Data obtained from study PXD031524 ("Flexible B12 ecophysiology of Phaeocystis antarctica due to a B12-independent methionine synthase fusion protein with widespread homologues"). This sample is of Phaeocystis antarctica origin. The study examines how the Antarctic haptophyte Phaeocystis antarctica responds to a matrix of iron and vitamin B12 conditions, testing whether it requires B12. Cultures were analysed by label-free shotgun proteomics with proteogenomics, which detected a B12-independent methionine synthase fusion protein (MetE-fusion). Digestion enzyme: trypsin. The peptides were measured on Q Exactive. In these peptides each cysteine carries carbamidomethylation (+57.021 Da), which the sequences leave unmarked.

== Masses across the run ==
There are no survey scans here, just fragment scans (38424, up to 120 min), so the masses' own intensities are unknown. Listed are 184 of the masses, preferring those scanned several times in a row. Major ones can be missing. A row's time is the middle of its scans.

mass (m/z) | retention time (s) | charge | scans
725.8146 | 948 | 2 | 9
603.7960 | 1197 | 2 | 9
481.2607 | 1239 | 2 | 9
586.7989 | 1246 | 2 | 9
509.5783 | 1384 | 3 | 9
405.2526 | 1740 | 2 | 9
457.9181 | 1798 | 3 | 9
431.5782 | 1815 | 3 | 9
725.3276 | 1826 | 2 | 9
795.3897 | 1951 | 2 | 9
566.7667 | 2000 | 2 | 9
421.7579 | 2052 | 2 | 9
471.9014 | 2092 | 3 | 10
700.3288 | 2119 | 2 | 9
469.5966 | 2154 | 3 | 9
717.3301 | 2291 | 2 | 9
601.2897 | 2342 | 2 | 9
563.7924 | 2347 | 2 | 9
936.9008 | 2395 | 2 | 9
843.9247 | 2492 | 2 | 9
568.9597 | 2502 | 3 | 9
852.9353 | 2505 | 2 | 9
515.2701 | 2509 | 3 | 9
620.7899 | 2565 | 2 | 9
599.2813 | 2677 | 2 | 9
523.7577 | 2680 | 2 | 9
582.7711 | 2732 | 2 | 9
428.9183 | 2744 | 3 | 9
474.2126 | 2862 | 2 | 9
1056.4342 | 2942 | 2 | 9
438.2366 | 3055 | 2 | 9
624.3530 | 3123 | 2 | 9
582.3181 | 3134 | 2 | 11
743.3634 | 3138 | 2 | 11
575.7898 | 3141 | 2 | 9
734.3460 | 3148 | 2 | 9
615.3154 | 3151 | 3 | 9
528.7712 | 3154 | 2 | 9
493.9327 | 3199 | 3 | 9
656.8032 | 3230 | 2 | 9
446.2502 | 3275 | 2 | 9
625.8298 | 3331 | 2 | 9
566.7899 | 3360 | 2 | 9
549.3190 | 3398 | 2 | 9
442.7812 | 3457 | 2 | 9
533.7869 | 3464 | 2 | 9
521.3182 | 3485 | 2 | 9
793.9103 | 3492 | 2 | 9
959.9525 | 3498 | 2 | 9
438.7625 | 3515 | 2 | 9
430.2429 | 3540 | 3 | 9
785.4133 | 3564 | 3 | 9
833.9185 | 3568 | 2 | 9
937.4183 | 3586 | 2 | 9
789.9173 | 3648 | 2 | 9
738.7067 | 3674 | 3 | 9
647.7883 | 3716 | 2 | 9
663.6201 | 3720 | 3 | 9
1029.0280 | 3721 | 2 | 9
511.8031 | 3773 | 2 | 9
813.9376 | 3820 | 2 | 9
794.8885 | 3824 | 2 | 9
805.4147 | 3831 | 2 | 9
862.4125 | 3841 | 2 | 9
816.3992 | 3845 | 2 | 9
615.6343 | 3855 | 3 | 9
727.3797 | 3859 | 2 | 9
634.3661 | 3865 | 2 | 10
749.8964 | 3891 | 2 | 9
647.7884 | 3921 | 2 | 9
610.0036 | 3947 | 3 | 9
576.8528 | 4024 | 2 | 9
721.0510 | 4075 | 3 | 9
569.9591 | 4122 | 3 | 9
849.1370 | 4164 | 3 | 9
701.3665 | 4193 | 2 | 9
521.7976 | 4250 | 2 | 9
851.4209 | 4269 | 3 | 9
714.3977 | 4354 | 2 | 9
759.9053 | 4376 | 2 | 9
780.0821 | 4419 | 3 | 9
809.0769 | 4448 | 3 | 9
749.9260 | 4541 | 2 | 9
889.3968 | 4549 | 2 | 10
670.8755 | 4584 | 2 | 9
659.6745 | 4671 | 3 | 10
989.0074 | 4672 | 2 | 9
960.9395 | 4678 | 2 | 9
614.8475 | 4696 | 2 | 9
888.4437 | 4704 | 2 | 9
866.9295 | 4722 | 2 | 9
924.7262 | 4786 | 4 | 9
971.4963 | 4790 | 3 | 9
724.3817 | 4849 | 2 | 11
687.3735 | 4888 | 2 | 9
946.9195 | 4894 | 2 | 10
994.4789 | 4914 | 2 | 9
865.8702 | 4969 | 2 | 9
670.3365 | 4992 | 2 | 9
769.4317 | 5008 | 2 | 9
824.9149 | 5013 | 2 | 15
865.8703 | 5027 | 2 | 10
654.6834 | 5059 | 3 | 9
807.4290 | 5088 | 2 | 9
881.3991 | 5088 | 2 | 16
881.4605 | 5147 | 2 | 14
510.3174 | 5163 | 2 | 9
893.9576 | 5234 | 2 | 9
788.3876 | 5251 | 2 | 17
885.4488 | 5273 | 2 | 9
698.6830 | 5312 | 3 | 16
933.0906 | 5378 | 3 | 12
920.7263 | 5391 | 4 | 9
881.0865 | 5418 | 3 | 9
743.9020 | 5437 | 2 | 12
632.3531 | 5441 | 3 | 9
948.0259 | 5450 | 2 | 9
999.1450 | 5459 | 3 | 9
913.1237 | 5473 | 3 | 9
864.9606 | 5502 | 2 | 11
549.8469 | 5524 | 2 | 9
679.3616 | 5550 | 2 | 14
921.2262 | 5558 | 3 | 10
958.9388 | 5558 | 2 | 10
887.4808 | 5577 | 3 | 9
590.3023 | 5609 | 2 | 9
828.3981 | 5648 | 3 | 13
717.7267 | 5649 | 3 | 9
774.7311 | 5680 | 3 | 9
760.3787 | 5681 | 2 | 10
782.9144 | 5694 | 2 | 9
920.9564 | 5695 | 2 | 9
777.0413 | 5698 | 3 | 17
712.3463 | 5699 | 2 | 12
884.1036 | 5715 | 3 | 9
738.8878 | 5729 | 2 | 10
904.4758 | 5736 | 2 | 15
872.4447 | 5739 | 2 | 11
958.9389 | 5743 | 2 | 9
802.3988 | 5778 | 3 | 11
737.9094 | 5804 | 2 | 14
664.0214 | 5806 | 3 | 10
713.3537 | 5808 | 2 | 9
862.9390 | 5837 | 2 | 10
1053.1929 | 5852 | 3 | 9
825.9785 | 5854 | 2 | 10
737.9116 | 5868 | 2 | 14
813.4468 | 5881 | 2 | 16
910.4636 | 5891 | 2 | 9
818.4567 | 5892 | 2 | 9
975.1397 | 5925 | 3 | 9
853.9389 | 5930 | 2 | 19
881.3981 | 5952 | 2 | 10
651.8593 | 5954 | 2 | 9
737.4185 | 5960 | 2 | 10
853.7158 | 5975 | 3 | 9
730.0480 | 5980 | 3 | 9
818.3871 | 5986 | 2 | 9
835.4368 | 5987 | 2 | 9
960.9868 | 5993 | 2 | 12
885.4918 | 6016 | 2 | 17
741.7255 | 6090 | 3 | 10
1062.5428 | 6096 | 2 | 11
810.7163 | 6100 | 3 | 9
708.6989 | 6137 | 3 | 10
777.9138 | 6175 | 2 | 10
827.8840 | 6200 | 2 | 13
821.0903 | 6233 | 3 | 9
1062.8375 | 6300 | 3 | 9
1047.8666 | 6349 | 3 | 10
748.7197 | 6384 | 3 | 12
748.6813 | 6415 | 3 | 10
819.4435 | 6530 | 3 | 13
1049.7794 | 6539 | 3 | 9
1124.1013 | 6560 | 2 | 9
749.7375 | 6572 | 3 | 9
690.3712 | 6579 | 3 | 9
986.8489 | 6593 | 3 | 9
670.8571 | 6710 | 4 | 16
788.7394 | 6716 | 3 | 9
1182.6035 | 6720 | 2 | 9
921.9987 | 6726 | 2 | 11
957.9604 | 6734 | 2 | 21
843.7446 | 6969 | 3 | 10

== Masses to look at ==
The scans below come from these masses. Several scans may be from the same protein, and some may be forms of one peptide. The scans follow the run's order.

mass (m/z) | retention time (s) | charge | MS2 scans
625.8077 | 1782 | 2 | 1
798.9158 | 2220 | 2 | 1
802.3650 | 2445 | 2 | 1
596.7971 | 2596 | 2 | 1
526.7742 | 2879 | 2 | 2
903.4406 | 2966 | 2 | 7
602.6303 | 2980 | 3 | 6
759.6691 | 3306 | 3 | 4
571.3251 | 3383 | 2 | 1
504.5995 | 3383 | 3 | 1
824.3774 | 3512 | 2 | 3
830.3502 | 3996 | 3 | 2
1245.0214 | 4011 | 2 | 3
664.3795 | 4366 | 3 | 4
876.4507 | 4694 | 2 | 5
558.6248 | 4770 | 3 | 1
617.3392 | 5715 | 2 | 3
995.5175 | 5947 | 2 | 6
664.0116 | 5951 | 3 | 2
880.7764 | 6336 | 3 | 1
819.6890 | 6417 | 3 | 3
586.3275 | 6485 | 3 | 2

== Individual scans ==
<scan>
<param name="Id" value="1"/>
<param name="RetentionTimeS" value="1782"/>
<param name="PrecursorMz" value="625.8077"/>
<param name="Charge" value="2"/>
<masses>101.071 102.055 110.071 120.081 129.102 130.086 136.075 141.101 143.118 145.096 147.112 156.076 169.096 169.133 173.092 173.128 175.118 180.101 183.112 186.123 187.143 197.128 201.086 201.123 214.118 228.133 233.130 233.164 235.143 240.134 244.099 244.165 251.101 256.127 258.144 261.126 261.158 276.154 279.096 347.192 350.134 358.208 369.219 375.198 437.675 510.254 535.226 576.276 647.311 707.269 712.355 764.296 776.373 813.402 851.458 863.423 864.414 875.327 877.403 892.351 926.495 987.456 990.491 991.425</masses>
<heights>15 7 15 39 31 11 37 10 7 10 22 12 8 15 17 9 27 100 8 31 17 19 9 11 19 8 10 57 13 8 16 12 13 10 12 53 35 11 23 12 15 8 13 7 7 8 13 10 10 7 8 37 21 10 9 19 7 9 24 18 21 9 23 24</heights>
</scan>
Peptide candidates:
- IM[Oxidation]LTEAAM[Oxidation]NPK, probability 0.99
From: Actin-related protein 2 (PANT1444_LOCUS11804, A0A7S0ES19)
Peak labels: 147.112 y1 +K, 244.165 y2 +P, 358.208 y3 +N, 576.276 y5 +AM[Oxidation], 647.311 y6 +A, 877.403 y8 +TE, 990.491 y9 +L, 261.126 b2 +IM[Oxidation], 129.102 y1-H2O, 130.086 y1-NH3, 712.355 y7-CH4SO, 813.402 y8-CH4SO, 926.495 y9-CH4SO, 197.128 b2-CH4SO, 233.130 a2, 102.055 imm E

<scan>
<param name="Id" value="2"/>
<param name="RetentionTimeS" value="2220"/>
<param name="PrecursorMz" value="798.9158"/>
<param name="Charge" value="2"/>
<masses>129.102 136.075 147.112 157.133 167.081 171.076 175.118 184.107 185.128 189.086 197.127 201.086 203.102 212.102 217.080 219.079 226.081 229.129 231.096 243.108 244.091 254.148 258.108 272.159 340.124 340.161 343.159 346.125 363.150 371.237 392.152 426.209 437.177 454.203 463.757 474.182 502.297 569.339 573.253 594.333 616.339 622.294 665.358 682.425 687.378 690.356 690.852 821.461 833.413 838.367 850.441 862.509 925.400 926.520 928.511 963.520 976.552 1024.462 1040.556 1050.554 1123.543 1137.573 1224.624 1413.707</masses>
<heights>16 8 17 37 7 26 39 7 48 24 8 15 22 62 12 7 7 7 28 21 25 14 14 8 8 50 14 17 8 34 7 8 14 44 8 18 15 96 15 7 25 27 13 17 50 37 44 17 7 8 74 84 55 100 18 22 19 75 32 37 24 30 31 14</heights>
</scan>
Peptide candidates:
- LASTSSSLYANNQLK, probability 0.99
From: proton-translocating NAD(P)(+) transhydrogenase (PANT1444_LOCUS2864, A0A7S0E390)
Peak labels: 147.112 y1 +K, 502.297 y4 +NQL, 616.339 y5 +N, 687.378 y6 +A, 850.441 y7 +Y, 963.520 y8 +L, 1050.554 y9 +S, 1137.573 y10 +S, 1224.624 y11 +S, 185.128 b2 +LA, 272.159 b3 +S, 129.102 y1-H2O, 833.413 y7-NH3, 254.148 b3-H2O, 157.133 a2, 363.150 internal-STSS, 136.075 imm Y
Apparently also in the isolation window: SEPNQNPM[Oxidation]LPTPVR, charge 2, m/z 798.39; its peaks: 175.118 y1, 217.080 b2, 371.237 y3, 569.339 y5, 682.425 y6, 1040.556 y9

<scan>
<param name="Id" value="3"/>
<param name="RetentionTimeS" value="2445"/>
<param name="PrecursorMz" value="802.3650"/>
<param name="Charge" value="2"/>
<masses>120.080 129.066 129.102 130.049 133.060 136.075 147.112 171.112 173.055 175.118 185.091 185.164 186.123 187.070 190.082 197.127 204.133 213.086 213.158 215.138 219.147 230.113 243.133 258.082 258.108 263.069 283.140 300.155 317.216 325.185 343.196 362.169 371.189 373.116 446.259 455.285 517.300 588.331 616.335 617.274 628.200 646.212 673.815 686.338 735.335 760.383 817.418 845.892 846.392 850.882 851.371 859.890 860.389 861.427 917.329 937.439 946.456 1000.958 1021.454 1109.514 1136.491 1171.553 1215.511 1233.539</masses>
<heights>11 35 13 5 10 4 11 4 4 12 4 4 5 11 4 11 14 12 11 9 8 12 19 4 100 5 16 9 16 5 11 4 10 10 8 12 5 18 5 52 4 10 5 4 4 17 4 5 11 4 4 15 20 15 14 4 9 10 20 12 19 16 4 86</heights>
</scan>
Peptide candidates:
- AGELPDCTGDAAELGK, probability 0.99
From: glutamate--tRNA ligase (PANT1444_LOCUS14954, A0A7S0EZM0)
Peak labels: 147.112 y1 +K, 204.133 y2 +G, 317.216 y3 +L, 446.259 y4 +E, 517.300 y5 +A, 588.331 y6 +A, 760.383 y8 +GD, 861.427 y9 +T, 1021.454 y10 +C, 1136.491 y11 +D, 1233.539 y12 +P, 617.274 y12^2, 673.815 y13^2 +L, 129.066 b2 +AG, 258.108 b3 +E, 371.189 b4 +L, 129.102 y1-H2O, 186.123 y2-H2O, 686.338 y7-NH3, 1215.511 y12-H2O, 230.113 a3, 343.196 a4, 171.112 internal-LG, 173.055 internal-GD, 185.091 internal-PD-CO, 187.070 internal-GE, 213.086 internal-PD, 215.138 internal-EL-CO, 243.133 internal-EL, 300.155 internal-GEL, 373.116 internal-PDC, 646.212 internal-PDCTGD
Apparently also in the isolation window: M[Oxidation]DSFYESNPGLSSR, charge 2, m/z 803.34; its peaks: 175.118 y1, 263.069 b2, 616.335 y6, 817.418 y8, 946.456 y9, 1109.514 y10

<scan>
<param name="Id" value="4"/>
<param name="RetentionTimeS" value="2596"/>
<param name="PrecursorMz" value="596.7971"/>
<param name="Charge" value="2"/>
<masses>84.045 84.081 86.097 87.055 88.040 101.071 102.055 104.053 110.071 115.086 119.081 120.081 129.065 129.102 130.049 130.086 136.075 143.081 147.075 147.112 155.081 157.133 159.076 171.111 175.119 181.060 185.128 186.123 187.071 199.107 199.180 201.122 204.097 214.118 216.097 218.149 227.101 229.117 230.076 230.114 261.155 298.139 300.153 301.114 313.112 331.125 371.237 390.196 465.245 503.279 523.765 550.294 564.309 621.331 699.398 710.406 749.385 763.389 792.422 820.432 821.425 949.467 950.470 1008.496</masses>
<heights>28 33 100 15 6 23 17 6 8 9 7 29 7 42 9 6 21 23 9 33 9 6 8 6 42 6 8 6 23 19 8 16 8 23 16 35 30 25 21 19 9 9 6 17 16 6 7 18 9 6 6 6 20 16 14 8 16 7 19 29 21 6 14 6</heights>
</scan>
Peptide candidates:
- DNTVM[Oxidation]LLGDAK, probability 0.99
From: proton-translocating NAD(P)(+) transhydrogenase (PANT1444_LOCUS2864, A0A7S0E390)
Peak labels: 147.112 y1 +K, 218.149 y2 +A, 390.196 y4 +GD, 503.279 y5 +L, 763.389 y7 +M[Oxidation]L, 230.076 b2 +DN, 331.125 b3 +T, 129.102 y1-H2O, 130.086 y1-NH3, 201.122 y2-NH3, 699.398 y7-CH4SO, 313.112 b3-H2O, 88.040 a1, 84.081 imm K-NH3, 86.097 imm L/I, 87.055 imm N, 104.053 imm M

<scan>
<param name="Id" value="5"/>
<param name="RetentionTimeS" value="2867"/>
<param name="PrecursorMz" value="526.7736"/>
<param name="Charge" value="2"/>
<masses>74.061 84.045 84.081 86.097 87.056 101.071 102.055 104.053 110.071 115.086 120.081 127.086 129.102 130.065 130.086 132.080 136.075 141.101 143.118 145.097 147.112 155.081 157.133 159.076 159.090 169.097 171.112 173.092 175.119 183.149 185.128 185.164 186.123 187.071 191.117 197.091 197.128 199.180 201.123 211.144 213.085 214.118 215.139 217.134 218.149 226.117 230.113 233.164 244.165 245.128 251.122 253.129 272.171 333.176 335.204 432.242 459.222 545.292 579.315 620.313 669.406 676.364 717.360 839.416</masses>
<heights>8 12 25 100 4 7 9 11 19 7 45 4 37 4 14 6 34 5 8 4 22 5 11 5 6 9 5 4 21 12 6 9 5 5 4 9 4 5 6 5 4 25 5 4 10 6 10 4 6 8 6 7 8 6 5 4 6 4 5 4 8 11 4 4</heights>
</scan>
Peptide candidates:
- VNYPFVDAK, probability 0.99
From: UBC core domain-containing protein (PANT1444_LOCUS11090, A0A7S0ENE2)
Peak labels: 147.112 y1 +K, 218.149 y2 +A, 333.176 y3 +D, 432.242 y4 +V, 579.315 y5 +F, 676.364 y6 +P, 214.118 b2 +VN, 129.102 y1-H2O, 130.086 y1-NH3, 201.123 y2-NH3, 197.091 b2-NH3, 186.123 a2, 459.222 internal-PFVD, 84.081 imm K-NH3, 87.056 imm N, 120.081 imm F, 136.075 imm Y

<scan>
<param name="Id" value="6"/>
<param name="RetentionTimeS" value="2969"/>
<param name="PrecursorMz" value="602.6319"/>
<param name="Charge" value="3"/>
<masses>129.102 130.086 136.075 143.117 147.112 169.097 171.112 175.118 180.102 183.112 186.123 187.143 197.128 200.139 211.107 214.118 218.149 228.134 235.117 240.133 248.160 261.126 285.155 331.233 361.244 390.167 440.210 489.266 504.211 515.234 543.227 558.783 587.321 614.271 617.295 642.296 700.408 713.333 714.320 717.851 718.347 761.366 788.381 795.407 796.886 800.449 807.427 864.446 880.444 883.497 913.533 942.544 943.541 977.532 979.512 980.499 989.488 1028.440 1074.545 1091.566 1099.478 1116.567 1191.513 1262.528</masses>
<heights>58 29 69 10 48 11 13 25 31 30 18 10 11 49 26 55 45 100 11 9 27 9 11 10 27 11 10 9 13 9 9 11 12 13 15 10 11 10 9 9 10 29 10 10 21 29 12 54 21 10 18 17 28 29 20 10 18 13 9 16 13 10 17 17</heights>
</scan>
Peptide candidates:
- GGVASGFNHVEE[Methyl]GAYVAK, probability 0.15
- GGVASGFNHVE[Methyl]EGAYVAK, probability 0.15
- another sequence or form, probability 0.70
Too few site-determining ions to place the modification firmly.
From: Gelsolin-like domain-containing protein (PANT1444_LOCUS3484, A0A7S0HCW5), if the peptide is right
Peak labels for the leading candidate: 147.112 y1 +K, 218.149 y2 +A, 880.444 y8, 979.512 y9 +V, 1116.567 y10 +H, 558.783 y10^2, 717.851 y13^2 +GFN, 761.366 y14^2 +S, 796.886 y15^2 +A, 214.118 b3 +GGV, 285.155 b4 +A, 129.102 y1-H2O, 130.086 y1-NH3, 200.139 y2-H2O, 788.381 y15-NH3^2, 186.123 a3, 228.134 internal-GVA, 136.075 imm Y, 718.347 y13^2 iso1

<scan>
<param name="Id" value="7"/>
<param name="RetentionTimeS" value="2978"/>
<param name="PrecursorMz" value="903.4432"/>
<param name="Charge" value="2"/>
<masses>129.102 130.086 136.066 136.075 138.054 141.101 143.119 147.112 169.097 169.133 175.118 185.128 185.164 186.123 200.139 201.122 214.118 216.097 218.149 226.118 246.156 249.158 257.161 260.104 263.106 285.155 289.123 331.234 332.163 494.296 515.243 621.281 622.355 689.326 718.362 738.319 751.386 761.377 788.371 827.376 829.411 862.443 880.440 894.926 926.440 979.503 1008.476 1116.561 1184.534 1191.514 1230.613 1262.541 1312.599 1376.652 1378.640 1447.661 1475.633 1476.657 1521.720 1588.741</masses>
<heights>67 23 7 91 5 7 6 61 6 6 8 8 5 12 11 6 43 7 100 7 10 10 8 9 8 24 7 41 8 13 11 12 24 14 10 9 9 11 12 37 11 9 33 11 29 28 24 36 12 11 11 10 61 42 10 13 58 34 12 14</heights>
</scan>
Peptide candidates: unknown

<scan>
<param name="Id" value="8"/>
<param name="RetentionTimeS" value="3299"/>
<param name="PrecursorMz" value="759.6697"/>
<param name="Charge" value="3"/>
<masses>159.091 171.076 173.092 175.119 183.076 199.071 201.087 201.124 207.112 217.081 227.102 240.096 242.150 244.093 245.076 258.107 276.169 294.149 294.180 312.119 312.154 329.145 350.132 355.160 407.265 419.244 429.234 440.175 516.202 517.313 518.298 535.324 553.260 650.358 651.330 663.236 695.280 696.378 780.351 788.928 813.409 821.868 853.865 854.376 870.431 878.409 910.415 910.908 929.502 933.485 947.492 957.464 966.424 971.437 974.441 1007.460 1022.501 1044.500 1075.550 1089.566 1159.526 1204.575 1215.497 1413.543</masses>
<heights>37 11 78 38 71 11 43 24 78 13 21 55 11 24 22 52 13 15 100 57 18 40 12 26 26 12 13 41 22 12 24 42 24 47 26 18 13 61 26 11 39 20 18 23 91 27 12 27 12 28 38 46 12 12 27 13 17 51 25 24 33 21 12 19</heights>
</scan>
Peptide candidates:
- EAEQLM[Oxidation]RDEDSSGYDQIFK, probability 0.99
From: Pyruvate kinase (PANT1444_LOCUS8040, A0A7S0EFE3)
Peak labels: 294.180 y2 +FK, 407.265 y3 +I, 535.324 y4 +Q, 650.358 y5 +D, 813.409 y6 +Y, 870.431 y7 +G, 957.464 y8 +S, 1044.500 y9 +S, 1159.526 y10 +D, 780.351 y13^2 +RDE, 853.865 y14^2 +M[Oxidation], 910.415 y15^2 +L, 974.441 y16^2 +Q, 201.087 b2 +EA, 276.169 y2-H2O, 517.313 y4-H2O, 518.298 y4-NH3, 821.868 y14-CH4SO^2, 878.409 y15-CH4SO^2, 183.076 b2-H2O, 312.119 b3-H2O, 440.175 b4-H2O, 553.260 b5-H2O, 971.437 b8-H2O, 1215.497 b10-H2O, 695.280 b12-H2O^2, 173.092 a2, 217.081 internal-DE-CO, 240.096 internal-EQ-H2O, 242.150 internal-QL, 244.093 internal-DQ, 245.076 internal-DE, 258.107 internal-EQ, 329.145 internal-AEQ, 516.202 internal-RDED, 910.908 y15^2 iso1

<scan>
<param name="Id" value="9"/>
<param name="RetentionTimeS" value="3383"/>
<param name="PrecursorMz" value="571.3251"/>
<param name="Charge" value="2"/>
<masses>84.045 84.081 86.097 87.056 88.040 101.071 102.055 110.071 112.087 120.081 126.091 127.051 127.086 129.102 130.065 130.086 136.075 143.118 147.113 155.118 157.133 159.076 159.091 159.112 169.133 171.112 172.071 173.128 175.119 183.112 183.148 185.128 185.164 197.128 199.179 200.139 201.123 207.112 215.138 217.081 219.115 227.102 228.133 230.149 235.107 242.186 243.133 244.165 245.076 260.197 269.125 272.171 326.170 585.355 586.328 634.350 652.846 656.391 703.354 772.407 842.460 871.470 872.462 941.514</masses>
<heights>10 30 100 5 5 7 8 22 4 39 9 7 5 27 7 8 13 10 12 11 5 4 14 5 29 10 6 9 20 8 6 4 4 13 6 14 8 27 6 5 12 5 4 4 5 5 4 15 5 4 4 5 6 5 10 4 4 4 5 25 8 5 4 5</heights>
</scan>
Peptide candidates:
- ISVGEAPDLIK, probability 0.99
From: GOLD domain-containing protein (PANT1444_LOCUS6838, A0A7S0ECA5)
Peak labels: 147.113 y1 +K, 260.197 y2 +I, 585.355 y5 +PDL, 656.391 y6 +A, 842.460 y8 +GE, 941.514 y9 +V, 201.123 b2 +IS, 129.102 y1-H2O, 130.086 y1-NH3, 242.186 y2-H2O, 183.112 b2-H2O, 173.128 a2, 326.170 internal-PDL, 84.045 imm E-H2O, 84.081 imm K-NH3, 86.097 imm L/I, 88.040 imm D, 102.055 imm E

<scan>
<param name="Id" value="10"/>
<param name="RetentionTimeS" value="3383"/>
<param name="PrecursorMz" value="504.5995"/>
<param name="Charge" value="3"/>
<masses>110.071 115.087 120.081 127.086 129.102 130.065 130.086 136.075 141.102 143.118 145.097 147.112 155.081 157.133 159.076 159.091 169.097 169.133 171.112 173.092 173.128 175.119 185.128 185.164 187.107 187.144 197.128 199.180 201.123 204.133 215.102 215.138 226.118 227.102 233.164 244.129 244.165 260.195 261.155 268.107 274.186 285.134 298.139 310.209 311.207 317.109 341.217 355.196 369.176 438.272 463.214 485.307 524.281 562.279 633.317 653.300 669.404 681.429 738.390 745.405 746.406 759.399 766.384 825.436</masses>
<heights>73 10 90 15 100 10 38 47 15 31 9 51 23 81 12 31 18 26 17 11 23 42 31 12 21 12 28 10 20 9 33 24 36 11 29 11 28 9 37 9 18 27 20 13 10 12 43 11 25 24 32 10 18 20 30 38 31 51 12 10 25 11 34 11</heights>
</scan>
Peptide candidates:
- FHPEAAIIAVSDNK, probability 0.99
From: Pyruvate kinase (PANT1444_LOCUS8040, A0A7S0EFE3)
Peak labels: 147.112 y1 +K, 261.155 y2 +N, 463.214 y4 +SD, 562.279 y5 +V, 633.317 y6 +A, 746.406 y7 +I, 285.134 b2 +FH, 653.300 b6, 766.384 b7 +I, 129.102 y1-H2O, 130.086 y1-NH3, 244.129 y2-NH3, 738.390 a7, 298.139 internal-PEA, 317.109 internal-SDN, 369.176 internal-PEAA, 110.071 imm H, 120.081 imm F

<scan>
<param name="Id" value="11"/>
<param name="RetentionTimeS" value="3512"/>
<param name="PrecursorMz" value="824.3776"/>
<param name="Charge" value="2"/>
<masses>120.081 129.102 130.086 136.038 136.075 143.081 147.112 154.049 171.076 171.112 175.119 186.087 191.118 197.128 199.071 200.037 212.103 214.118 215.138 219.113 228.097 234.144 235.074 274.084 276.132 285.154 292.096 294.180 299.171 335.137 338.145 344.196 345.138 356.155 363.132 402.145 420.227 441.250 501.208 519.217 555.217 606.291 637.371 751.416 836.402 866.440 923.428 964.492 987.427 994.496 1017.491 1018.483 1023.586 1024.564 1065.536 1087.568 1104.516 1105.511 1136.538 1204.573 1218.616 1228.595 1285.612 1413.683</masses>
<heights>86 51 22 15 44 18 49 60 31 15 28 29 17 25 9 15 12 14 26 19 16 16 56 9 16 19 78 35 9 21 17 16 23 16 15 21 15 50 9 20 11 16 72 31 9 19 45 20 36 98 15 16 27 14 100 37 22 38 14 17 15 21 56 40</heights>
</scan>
Peptide candidates:
- SM[Oxidation]GAGYAGADNPVFFK, probability 0.99
From: proton-translocating NAD(P)(+) transhydrogenase (PANT1444_LOCUS2864, A0A7S0E390)
Peak labels: 147.112 y1 +K, 294.180 y2 +F, 441.250 y3 +F, 637.371 y5 +PV, 751.416 y6 +N, 866.440 y7 +D, 994.496 y9 +GA, 1065.536 y10 +A, 1228.595 y11 +Y, 1285.612 y12 +G, 1413.683 y14 +GA, 235.074 b2 +SM[Oxidation], 292.096 b3 +G, 363.132 b4 +A, 129.102 y1-H2O, 130.086 y1-NH3, 606.291 y11-NH3^2, 171.076 b2-CH4SO, 228.097 b3-CH4SO, 274.084 b3-H2O, 356.155 b5-CH4SO, 402.145 b5-H2O, 519.217 b6-CH4SO, 335.137 a4, 186.087 internal-GAG, 197.128 internal-PV, 212.103 internal-NP, 344.196 internal-PVF, 120.081 imm F, 136.075 imm Y

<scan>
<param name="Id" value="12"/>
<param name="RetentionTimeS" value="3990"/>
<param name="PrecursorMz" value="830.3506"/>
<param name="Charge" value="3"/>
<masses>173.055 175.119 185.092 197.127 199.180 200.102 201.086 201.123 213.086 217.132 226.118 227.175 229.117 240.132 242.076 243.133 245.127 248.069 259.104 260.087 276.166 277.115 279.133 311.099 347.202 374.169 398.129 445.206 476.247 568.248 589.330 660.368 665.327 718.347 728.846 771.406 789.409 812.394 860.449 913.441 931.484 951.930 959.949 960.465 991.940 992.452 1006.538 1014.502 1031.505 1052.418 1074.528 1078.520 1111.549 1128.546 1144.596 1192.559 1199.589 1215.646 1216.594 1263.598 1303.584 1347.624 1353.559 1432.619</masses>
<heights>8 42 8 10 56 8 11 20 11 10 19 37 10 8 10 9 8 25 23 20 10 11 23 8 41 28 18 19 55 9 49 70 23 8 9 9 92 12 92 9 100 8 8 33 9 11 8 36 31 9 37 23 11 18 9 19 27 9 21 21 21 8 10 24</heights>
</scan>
Peptide candidates:
- GDSCSPFEAQM[Oxidation]ANM[Oxidation]AAEALEATR, probability 0.99
From: Gelsolin-like domain-containing protein (PANT1444_LOCUS3484, A0A7S0HCW5)
Peak labels: 175.119 y1 +R, 276.166 y2 +T, 347.202 y3 +A, 476.247 y4 +E, 589.330 y5 +L, 660.368 y6 +A, 789.409 y7 +E, 860.449 y8 +A, 931.484 y9 +A, 1078.520 y10 +M[Oxidation], 1192.559 y11 +N, 1263.598 y12 +A, 173.055 b2 +GD, 260.087 b3 +S, 242.076 b3-H2O, 185.092 internal-SP, 200.102 internal-AQ, 201.086 internal-EA, 217.132 internal-PF-CO, 243.133 internal-LE, 245.127 internal-PF, 248.069 internal-SC, 374.169 internal-PFE, 445.206 internal-PFEA

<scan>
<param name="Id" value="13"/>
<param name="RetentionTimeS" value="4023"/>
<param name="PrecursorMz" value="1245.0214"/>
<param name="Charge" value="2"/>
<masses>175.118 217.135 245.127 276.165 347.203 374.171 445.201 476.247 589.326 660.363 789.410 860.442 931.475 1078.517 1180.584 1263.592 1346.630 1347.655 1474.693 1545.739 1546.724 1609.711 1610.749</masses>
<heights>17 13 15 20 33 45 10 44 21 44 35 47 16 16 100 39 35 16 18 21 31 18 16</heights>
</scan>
Same neutral mass as scan 12, in a different charge state. The peaks in common include that scan's y4, y5, y6, y7, y8, y9, y10 and y12.
Peptide candidates:
- GDSCSPFEAQM[Oxidation]ANM[Oxidation]AAEALEATR, probability 0.99
From: Gelsolin-like domain-containing protein (PANT1444_LOCUS3484, A0A7S0HCW5)
Peak labels: 175.118 y1 +R, 276.165 y2 +T, 347.203 y3 +A, 476.247 y4 +E, 589.326 y5 +L, 660.363 y6 +A, 789.410 y7 +E, 860.442 y8 +A, 931.475 y9 +A, 1078.517 y10 +M[Oxidation], 1263.592 y12 +AN, 1609.711 y15 +AQM[Oxidation], 1346.630 y13-CH4SO, 1474.693 y14-CH4SO, 245.127 internal-PF, 374.171 internal-PFE

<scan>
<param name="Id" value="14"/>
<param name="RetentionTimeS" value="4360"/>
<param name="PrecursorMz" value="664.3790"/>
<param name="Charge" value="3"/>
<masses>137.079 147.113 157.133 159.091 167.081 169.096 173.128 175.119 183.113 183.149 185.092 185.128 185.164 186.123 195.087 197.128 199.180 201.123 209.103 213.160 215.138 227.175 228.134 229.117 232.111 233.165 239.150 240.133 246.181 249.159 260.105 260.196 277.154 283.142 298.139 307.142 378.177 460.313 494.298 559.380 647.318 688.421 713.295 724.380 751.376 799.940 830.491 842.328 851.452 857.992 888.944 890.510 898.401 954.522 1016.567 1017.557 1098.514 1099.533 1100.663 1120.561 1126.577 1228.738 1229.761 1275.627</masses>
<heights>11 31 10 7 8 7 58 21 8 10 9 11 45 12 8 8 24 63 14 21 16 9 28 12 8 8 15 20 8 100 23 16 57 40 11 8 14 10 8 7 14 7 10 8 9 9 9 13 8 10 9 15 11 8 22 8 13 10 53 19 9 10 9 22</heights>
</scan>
Peptide candidates:
- YLVQMQKPLTTEVTVLK, probability 0.99
From: Gelsolin-like domain-containing protein (PANT1444_LOCUS3484, A0A7S0HCW5)
Peak labels: 147.113 y1 +K, 260.196 y2 +L, 460.313 y4 +TV, 559.380 y5 +V, 688.421 y6 +E, 890.510 y8 +TT, 1100.663 y10 +PL, 1228.738 y11 +K, 857.992 y15^2, 277.154 b2 +YL, 799.940 y14-NH3^2, 249.159 a2

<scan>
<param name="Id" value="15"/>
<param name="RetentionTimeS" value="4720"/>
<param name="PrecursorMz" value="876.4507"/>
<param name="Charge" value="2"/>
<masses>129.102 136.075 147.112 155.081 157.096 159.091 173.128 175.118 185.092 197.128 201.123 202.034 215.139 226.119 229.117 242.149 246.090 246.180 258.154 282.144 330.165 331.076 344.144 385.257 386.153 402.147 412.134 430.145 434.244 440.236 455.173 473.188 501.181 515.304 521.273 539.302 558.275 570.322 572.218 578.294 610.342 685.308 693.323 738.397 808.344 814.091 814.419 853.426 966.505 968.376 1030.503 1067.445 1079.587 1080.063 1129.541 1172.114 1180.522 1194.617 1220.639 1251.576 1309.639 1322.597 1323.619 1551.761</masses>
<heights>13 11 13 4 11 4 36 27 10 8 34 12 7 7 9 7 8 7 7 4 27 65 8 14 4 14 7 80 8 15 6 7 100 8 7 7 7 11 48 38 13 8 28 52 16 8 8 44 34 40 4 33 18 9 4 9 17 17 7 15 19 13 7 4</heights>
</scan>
Peptide candidates:
- TVELDDLLDGAAVQHR, probability 0.99
From: Gelsolin-like domain-containing protein (PANT1444_LOCUS3484, A0A7S0HCW5)
Peak labels: 175.118 y1 +R, 440.236 y3 +QH, 539.302 y4 +V, 610.342 y5 +A, 738.397 y7 +GA, 853.426 y8 +D, 966.505 y9 +L, 1079.587 y10 +L, 1194.617 y11 +D, 1309.639 y12 +D, 1551.761 y14 +EL, 201.123 b2 +TV, 330.165 b3 +E, 558.275 b5 +LD, 173.128 a2, 242.149 internal-AAV, 344.144 internal-LDD, 473.188 internal-ELDD

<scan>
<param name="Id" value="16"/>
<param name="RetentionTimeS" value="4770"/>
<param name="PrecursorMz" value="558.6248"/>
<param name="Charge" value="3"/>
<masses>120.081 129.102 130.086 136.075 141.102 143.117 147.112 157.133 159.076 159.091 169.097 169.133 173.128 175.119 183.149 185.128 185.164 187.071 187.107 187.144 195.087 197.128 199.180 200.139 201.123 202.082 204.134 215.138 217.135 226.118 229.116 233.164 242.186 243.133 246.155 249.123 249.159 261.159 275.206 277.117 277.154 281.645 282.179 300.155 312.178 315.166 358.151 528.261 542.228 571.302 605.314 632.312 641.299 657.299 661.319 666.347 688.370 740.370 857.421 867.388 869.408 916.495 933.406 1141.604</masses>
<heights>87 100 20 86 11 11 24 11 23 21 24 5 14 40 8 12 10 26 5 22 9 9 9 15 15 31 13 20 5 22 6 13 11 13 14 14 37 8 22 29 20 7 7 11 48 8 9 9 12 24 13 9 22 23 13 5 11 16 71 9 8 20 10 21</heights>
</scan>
Peptide candidates:
- DALFELKPQWAEAR, probability 0.90
From: Amino acid transporter transmembrane domain-containing protein (PANT1444_LOCUS20538, A0A7S0I4N6)
Peak labels: 175.119 y1 +R, 246.155 y2 +A, 632.312 y5 +WAE, 857.421 y7 +PQ, 187.071 b2 +DA, 300.155 b3 +L, 159.076 a2, 120.081 imm F, 159.091 imm W

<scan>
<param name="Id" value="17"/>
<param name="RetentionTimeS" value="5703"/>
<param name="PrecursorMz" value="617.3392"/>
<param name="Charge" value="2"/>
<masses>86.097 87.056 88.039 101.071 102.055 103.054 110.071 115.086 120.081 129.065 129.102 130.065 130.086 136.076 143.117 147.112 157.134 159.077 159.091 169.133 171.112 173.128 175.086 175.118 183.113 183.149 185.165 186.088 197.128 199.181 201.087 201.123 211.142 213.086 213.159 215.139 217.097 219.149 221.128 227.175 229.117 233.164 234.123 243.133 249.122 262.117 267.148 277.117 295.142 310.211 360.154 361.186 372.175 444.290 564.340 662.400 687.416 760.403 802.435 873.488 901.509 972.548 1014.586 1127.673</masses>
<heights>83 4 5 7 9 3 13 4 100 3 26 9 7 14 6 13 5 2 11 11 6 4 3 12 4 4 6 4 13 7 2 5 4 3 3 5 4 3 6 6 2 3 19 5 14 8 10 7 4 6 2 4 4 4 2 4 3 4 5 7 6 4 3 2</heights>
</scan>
Peptide candidates:
- NFVLLEELEK, probability 0.90
From: UBC core domain-containing protein (PANT1444_LOCUS11090, A0A7S0ENE2)
Peak labels: 147.112 y1 +K, 760.403 y6, 873.488 y7 +L, 972.548 y8 +V, 262.117 b2 +NF, 361.186 b3 +V, 129.102 y1-H2O, 130.086 y1-NH3, 87.056 a1, 234.123 a2, 185.165 internal-VL-CO, 199.181 internal-LL-CO, 213.159 internal-VL, 215.139 internal-LE-CO, 227.175 internal-LL, 243.133 internal-LE, 372.175 internal-LEE, 86.097 imm L/I, 102.055 imm E, 120.081 imm F

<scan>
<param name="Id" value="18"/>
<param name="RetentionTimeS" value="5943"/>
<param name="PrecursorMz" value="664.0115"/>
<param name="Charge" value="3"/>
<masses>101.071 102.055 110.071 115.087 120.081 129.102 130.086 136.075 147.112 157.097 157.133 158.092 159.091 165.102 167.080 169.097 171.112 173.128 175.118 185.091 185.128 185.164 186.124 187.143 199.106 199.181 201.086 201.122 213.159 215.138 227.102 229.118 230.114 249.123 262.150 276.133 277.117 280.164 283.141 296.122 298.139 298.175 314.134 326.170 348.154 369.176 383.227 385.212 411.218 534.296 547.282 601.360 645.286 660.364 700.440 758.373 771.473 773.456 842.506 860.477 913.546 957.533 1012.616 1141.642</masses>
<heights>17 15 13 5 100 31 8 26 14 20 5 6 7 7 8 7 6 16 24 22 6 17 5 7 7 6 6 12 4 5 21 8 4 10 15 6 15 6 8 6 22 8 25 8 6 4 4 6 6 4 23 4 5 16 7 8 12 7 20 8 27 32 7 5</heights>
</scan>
Peptide candidates:
- FEAPEALFQPSLIGVESR, probability 0.99
From: Actin-related protein 2 (PANT1444_LOCUS11804, A0A7S0ES19)
Peak labels: 175.118 y1 +R, 262.150 y2 +S, 547.282 y5 +GVE, 660.364 y6 +I, 773.456 y7 +L, 860.477 y8 +S, 957.533 y9 +P, 277.117 b2 +FE, 348.154 b3 +A, 645.286 b6 +PEA, 758.373 b7 +L, 158.092 y1-NH3, 534.296 y10-H2O^2, 249.123 a2, 280.164 internal-PSL-H2O, 298.139 internal-EAP, 298.175 internal-PSL, 369.176 internal-APEA, 101.071 imm Q, 102.055 imm E, 120.081 imm F

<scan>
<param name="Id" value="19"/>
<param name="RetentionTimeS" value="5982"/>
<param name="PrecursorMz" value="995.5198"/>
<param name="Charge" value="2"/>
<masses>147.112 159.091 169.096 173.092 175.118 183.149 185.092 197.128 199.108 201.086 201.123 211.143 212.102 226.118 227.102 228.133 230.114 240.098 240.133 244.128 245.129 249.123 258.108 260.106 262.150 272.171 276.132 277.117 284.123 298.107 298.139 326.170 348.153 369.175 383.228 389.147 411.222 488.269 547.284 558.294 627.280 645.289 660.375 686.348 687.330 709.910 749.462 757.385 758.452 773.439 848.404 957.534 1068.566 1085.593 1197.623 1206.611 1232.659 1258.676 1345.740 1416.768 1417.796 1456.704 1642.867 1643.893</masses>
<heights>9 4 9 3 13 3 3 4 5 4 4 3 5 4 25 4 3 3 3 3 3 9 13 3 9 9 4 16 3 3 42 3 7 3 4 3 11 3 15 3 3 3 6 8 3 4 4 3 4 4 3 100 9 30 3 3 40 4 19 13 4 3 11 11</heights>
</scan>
Same neutral mass as scan 18, at another charge. The peaks in common include scan 18's b2, b3, b6, y1, y2, y5, y7 and y9.
Peptide candidates:
- FEAPEALFQPSLIGVESR, probability 0.99
From: Actin-related protein 2 (PANT1444_LOCUS11804, A0A7S0ES19)
Peak labels: 175.118 y1 +R, 262.150 y2 +S, 547.284 y5 +GVE, 773.439 y7 +LI, 957.534 y9 +PS, 1085.593 y10 +Q, 1232.659 y11 +F, 1345.740 y12 +L, 1416.768 y13 +A, 1642.867 y15 +PE, 277.117 b2 +FE, 348.153 b3 +A, 645.289 b6 +PEA, 1068.566 y10-NH3, 627.280 b6-H2O, 249.123 a2, 169.096 internal-AP, 173.092 internal-EA-CO, 185.092 internal-PS, 199.108 internal-PE-CO, 201.086 internal-EA, 201.123 internal-SL, 226.118 internal-QP, 227.102 internal-PE, 276.132 internal-FQ, 298.139 internal-EAP, 369.175 internal-APEA, 411.222 internal-PEAL, 558.294 internal-PEALF, 686.348 internal-PEALFQ

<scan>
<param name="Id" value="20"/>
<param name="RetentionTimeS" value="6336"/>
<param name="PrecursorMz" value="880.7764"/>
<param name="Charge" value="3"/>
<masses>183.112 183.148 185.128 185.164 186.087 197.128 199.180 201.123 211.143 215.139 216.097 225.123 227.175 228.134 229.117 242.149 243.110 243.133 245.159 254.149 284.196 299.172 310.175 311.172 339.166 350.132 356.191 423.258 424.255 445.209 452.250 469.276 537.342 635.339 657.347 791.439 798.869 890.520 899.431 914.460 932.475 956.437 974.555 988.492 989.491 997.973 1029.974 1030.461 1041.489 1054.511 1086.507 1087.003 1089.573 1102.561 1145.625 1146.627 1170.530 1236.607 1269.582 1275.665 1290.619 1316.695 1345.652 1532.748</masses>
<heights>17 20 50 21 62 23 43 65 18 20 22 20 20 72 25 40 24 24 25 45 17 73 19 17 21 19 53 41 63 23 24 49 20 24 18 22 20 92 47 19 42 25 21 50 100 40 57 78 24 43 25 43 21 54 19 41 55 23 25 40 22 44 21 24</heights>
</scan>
Peptide candidates:
- GLGQLIFDSINQSDM[Oxidation]DVRPDLYK, probability 0.90
From: Actin-related protein 2 (PANT1444_LOCUS11804, A0A7S0ES19)
Peak labels: 310.175 y2 +YK, 423.258 y3 +L, 635.339 y5 +PD, 791.439 y6 +R, 798.869 y13^2, 956.437 y16^2 +DSI, 1029.974 y17^2 +F, 1086.507 y18^2 +I, 228.134 b3 +GLG, 356.191 b4 +Q, 469.276 b5 +L, 997.973 y17-CH4SO^2, 1054.511 y18-CH4SO^2, 339.166 b4-NH3, 452.250 b5-NH3, 914.460 b9-NH3, 299.172 internal-LGQ, 350.132 internal-FDS, 1087.003 y18^2 iso1

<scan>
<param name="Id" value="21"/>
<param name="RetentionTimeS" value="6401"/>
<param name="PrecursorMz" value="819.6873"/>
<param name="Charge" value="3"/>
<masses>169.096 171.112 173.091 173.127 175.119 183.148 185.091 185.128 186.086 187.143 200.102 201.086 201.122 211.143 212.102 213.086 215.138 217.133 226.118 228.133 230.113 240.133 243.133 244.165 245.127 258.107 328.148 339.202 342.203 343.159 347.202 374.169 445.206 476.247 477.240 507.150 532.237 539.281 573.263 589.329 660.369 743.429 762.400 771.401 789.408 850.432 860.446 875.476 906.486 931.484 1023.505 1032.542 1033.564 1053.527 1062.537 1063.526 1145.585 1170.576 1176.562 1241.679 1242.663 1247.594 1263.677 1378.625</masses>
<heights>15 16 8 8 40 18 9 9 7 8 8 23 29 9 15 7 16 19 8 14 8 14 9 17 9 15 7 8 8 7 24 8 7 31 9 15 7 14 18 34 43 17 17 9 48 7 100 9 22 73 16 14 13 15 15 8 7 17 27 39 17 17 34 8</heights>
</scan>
Compared with scan 13, the neutral mass is about 31.99 Da lighter. Shared peaks include that scan's y1, y3, y4, y5, y6, y7, y8 and y9.
Peptide candidates:
- GDSCSPFEAQMANMAAEALEATR, probability 0.99
From: Gelsolin-like domain-containing protein (PANT1444_LOCUS3484, A0A7S0HCW5)
Peak labels: 175.119 y1 +R, 347.202 y3 +AT, 476.247 y4 +E, 589.329 y5 +L, 660.369 y6 +A, 789.408 y7 +E, 860.446 y8 +A, 931.484 y9 +A, 1062.537 y10 +M, 1176.562 y11 +N, 1247.594 y12 +A, 1378.625 y13 +M, 507.150 b5, 230.113 y4-NH3^2, 771.401 y7-H2O, 173.091 internal-AT, 185.091 internal-SP, 185.128 internal-AL, 186.086 internal-AN, 200.102 internal-AQ, 201.086 internal-EA, 215.138 internal-LE-CO, 217.133 internal-PF-CO, 243.133 internal-LE, 245.127 internal-PF, 343.159 internal-AAEA, 374.169 internal-PFE, 445.206 internal-PFEA, 573.263 internal-PFEAQ

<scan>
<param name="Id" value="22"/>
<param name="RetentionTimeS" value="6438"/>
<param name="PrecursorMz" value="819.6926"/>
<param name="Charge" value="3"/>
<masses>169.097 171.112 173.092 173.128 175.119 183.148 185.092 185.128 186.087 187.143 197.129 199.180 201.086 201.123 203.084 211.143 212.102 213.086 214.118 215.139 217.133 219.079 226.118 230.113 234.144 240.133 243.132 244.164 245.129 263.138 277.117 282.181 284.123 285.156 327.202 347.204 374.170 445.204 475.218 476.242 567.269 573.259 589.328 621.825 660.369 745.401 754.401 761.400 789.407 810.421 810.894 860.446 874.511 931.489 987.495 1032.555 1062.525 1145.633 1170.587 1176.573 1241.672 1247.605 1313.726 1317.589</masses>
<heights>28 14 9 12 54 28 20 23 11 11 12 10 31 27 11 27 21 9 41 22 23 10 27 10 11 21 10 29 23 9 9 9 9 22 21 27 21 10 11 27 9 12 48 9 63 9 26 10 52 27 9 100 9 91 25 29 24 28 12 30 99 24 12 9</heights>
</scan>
Same precursor as scan 21. Shared peaks include that scan's y5, y6, y7, y8, y9, y10, y11 and y12.
Peptide candidates:
- GDSCSPFEAQMANMAAEALEATR, probability 0.90
From: Gelsolin-like domain-containing protein (PANT1444_LOCUS3484, A0A7S0HCW5)
Peak labels: 175.119 y1 +R, 347.204 y3 +AT, 476.242 y4 +E, 589.328 y5 +L, 660.369 y6 +A, 789.407 y7 +E, 860.446 y8 +A, 931.489 y9 +A, 1062.525 y10 +M, 1176.573 y11 +N, 1247.605 y12 +A, 230.113 y4-NH3^2, 374.170 internal-PFE

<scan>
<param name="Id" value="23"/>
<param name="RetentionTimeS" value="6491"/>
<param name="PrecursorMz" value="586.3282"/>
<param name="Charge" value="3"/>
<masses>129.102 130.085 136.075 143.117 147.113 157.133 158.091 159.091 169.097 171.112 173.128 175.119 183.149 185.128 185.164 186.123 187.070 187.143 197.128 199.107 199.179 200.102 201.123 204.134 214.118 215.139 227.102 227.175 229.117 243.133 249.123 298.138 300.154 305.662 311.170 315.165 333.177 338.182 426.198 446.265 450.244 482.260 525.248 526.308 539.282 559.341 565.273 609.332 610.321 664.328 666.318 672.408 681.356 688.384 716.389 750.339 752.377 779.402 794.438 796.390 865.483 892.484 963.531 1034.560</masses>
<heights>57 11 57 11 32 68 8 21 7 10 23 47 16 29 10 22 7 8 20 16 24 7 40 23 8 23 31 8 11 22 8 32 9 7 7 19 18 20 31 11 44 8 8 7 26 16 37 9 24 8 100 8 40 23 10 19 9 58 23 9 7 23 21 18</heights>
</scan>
Peptide candidates:
- ALPEAQLAALITDQFR, probability 0.90
From: glutamate--tRNA ligase (PANT1444_LOCUS14954, A0A7S0EZM0)
Peak labels: 175.119 y1 +R, 450.244 y3 +QF, 565.273 y4 +D, 666.318 y5 +T, 779.402 y6 +I, 892.484 y7 +L, 963.531 y8 +A, 1034.560 y9 +A, 185.128 b2 +AL, 482.260 b5 +PEA, 610.321 b6 +Q, 794.438 b8 +LA, 865.483 b9 +A, 158.091 y1-NH3, 157.133 a2, 298.138 internal-PEA, 426.198 internal-PEAQ, 539.282 internal-PEAQL

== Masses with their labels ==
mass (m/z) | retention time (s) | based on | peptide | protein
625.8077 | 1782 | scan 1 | IM[Oxidation]LTEAAM[Oxidation]NPK | Actin-related protein 2 (A0A7S0ES19)
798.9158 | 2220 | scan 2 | LASTSSSLYANNQLK | proton-translocating NAD(P)(+) transhydrogenase (A0A7S0E390)
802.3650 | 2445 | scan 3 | AGELPDCTGDAAELGK | glutamate--tRNA ligase (A0A7S0EZM0)
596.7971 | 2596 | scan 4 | DNTVM[Oxidation]LLGDAK | proton-translocating NAD(P)(+) transhydrogenase (A0A7S0E390)
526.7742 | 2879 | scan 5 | VNYPFVDAK | UBC core domain-containing protein (A0A7S0ENE2)
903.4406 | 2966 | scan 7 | unassigned | -
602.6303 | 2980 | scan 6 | GGVASGFNHVEE[Methyl]GAYVAK (only a guess) | Gelsolin-like domain-containing protein (A0A7S0HCW5), if the peptide is right
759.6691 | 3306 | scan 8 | EAEQLM[Oxidation]RDEDSSGYDQIFK | Pyruvate kinase (A0A7S0EFE3)
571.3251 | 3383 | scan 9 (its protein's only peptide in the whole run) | ISVGEAPDLIK | GOLD domain-containing protein (A0A7S0ECA5) (rests on one peptide)
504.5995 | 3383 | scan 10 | FHPEAAIIAVSDNK | Pyruvate kinase (A0A7S0EFE3)
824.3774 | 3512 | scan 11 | SM[Oxidation]GAGYAGADNPVFFK | proton-translocating NAD(P)(+) transhydrogenase (A0A7S0E390)
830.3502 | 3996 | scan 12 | GDSCSPFEAQM[Oxidation]ANM[Oxidation]AAEALEATR | Gelsolin-like domain-containing protein (A0A7S0HCW5)
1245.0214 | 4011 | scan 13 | GDSCSPFEAQM[Oxidation]ANM[Oxidation]AAEALEATR | Gelsolin-like domain-containing protein (A0A7S0HCW5)
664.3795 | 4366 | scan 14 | YLVQMQKPLTTEVTVLK | Gelsolin-like domain-containing protein (A0A7S0HCW5)
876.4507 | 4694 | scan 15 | TVELDDLLDGAAVQHR | Gelsolin-like domain-containing protein (A0A7S0HCW5)
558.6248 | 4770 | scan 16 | DALFELKPQWAEAR | Amino acid transporter transmembrane domain-containing protein (A0A7S0I4N6)
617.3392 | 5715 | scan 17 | NFVLLEELEK | UBC core domain-containing protein (A0A7S0ENE2)
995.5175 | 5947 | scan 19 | FEAPEALFQPSLIGVESR | Actin-related protein 2 (A0A7S0ES19)
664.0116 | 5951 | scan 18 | FEAPEALFQPSLIGVESR | Actin-related protein 2 (A0A7S0ES19)
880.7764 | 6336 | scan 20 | GLGQLIFDSINQSDM[Oxidation]DVRPDLYK | Actin-related protein 2 (A0A7S0ES19)
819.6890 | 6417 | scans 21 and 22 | GDSCSPFEAQMANMAAEALEATR | Gelsolin-like domain-containing protein (A0A7S0HCW5)
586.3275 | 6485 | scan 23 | ALPEAQLAALITDQFR | glutamate--tRNA ligase (A0A7S0EZM0)

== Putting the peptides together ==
- Scans 1, 18, 19 and 20: 3 peptides of Actin-related protein 2 (PANT1444_LOCUS11804, A0A7S0ES19). These scans cover residues 103-113 and 255-295 of its 386 residues.
- Scans 2, 4 and 11: 3 peptides of proton-translocating NAD(P)(+) transhydrogenase (PANT1444_LOCUS2864, A0A7S0E390). These scans cover residues 32-46 and 687-713 of its 725 residues.
- Scans 3 and 23: 2 peptides of glutamate--tRNA ligase (PANT1444_LOCUS14954, A0A7S0EZM0). These scans cover residues 345-360 and 436-451 of its 541 residues.
- Scans 5 and 17: 2 peptides of UBC core domain-containing protein (PANT1444_LOCUS11090, A0A7S0ENE2). These scans cover residues 14-23 and 88-96 of its 149 residues.
- Scans 8 and 10: 2 peptides of Pyruvate kinase (PANT1444_LOCUS8040, A0A7S0EFE3). These scans cover residues 340-358 and 408-421 of its 519 residues.
- Scans 12, 13, 14, 15, 21 and 22: 3 peptides of Gelsolin-like domain-containing protein (PANT1444_LOCUS3484, A0A7S0HCW5). These scans cover residues 124-139, 220-242 and 349-365 of its 381 residues. Scan 6 may belong here too.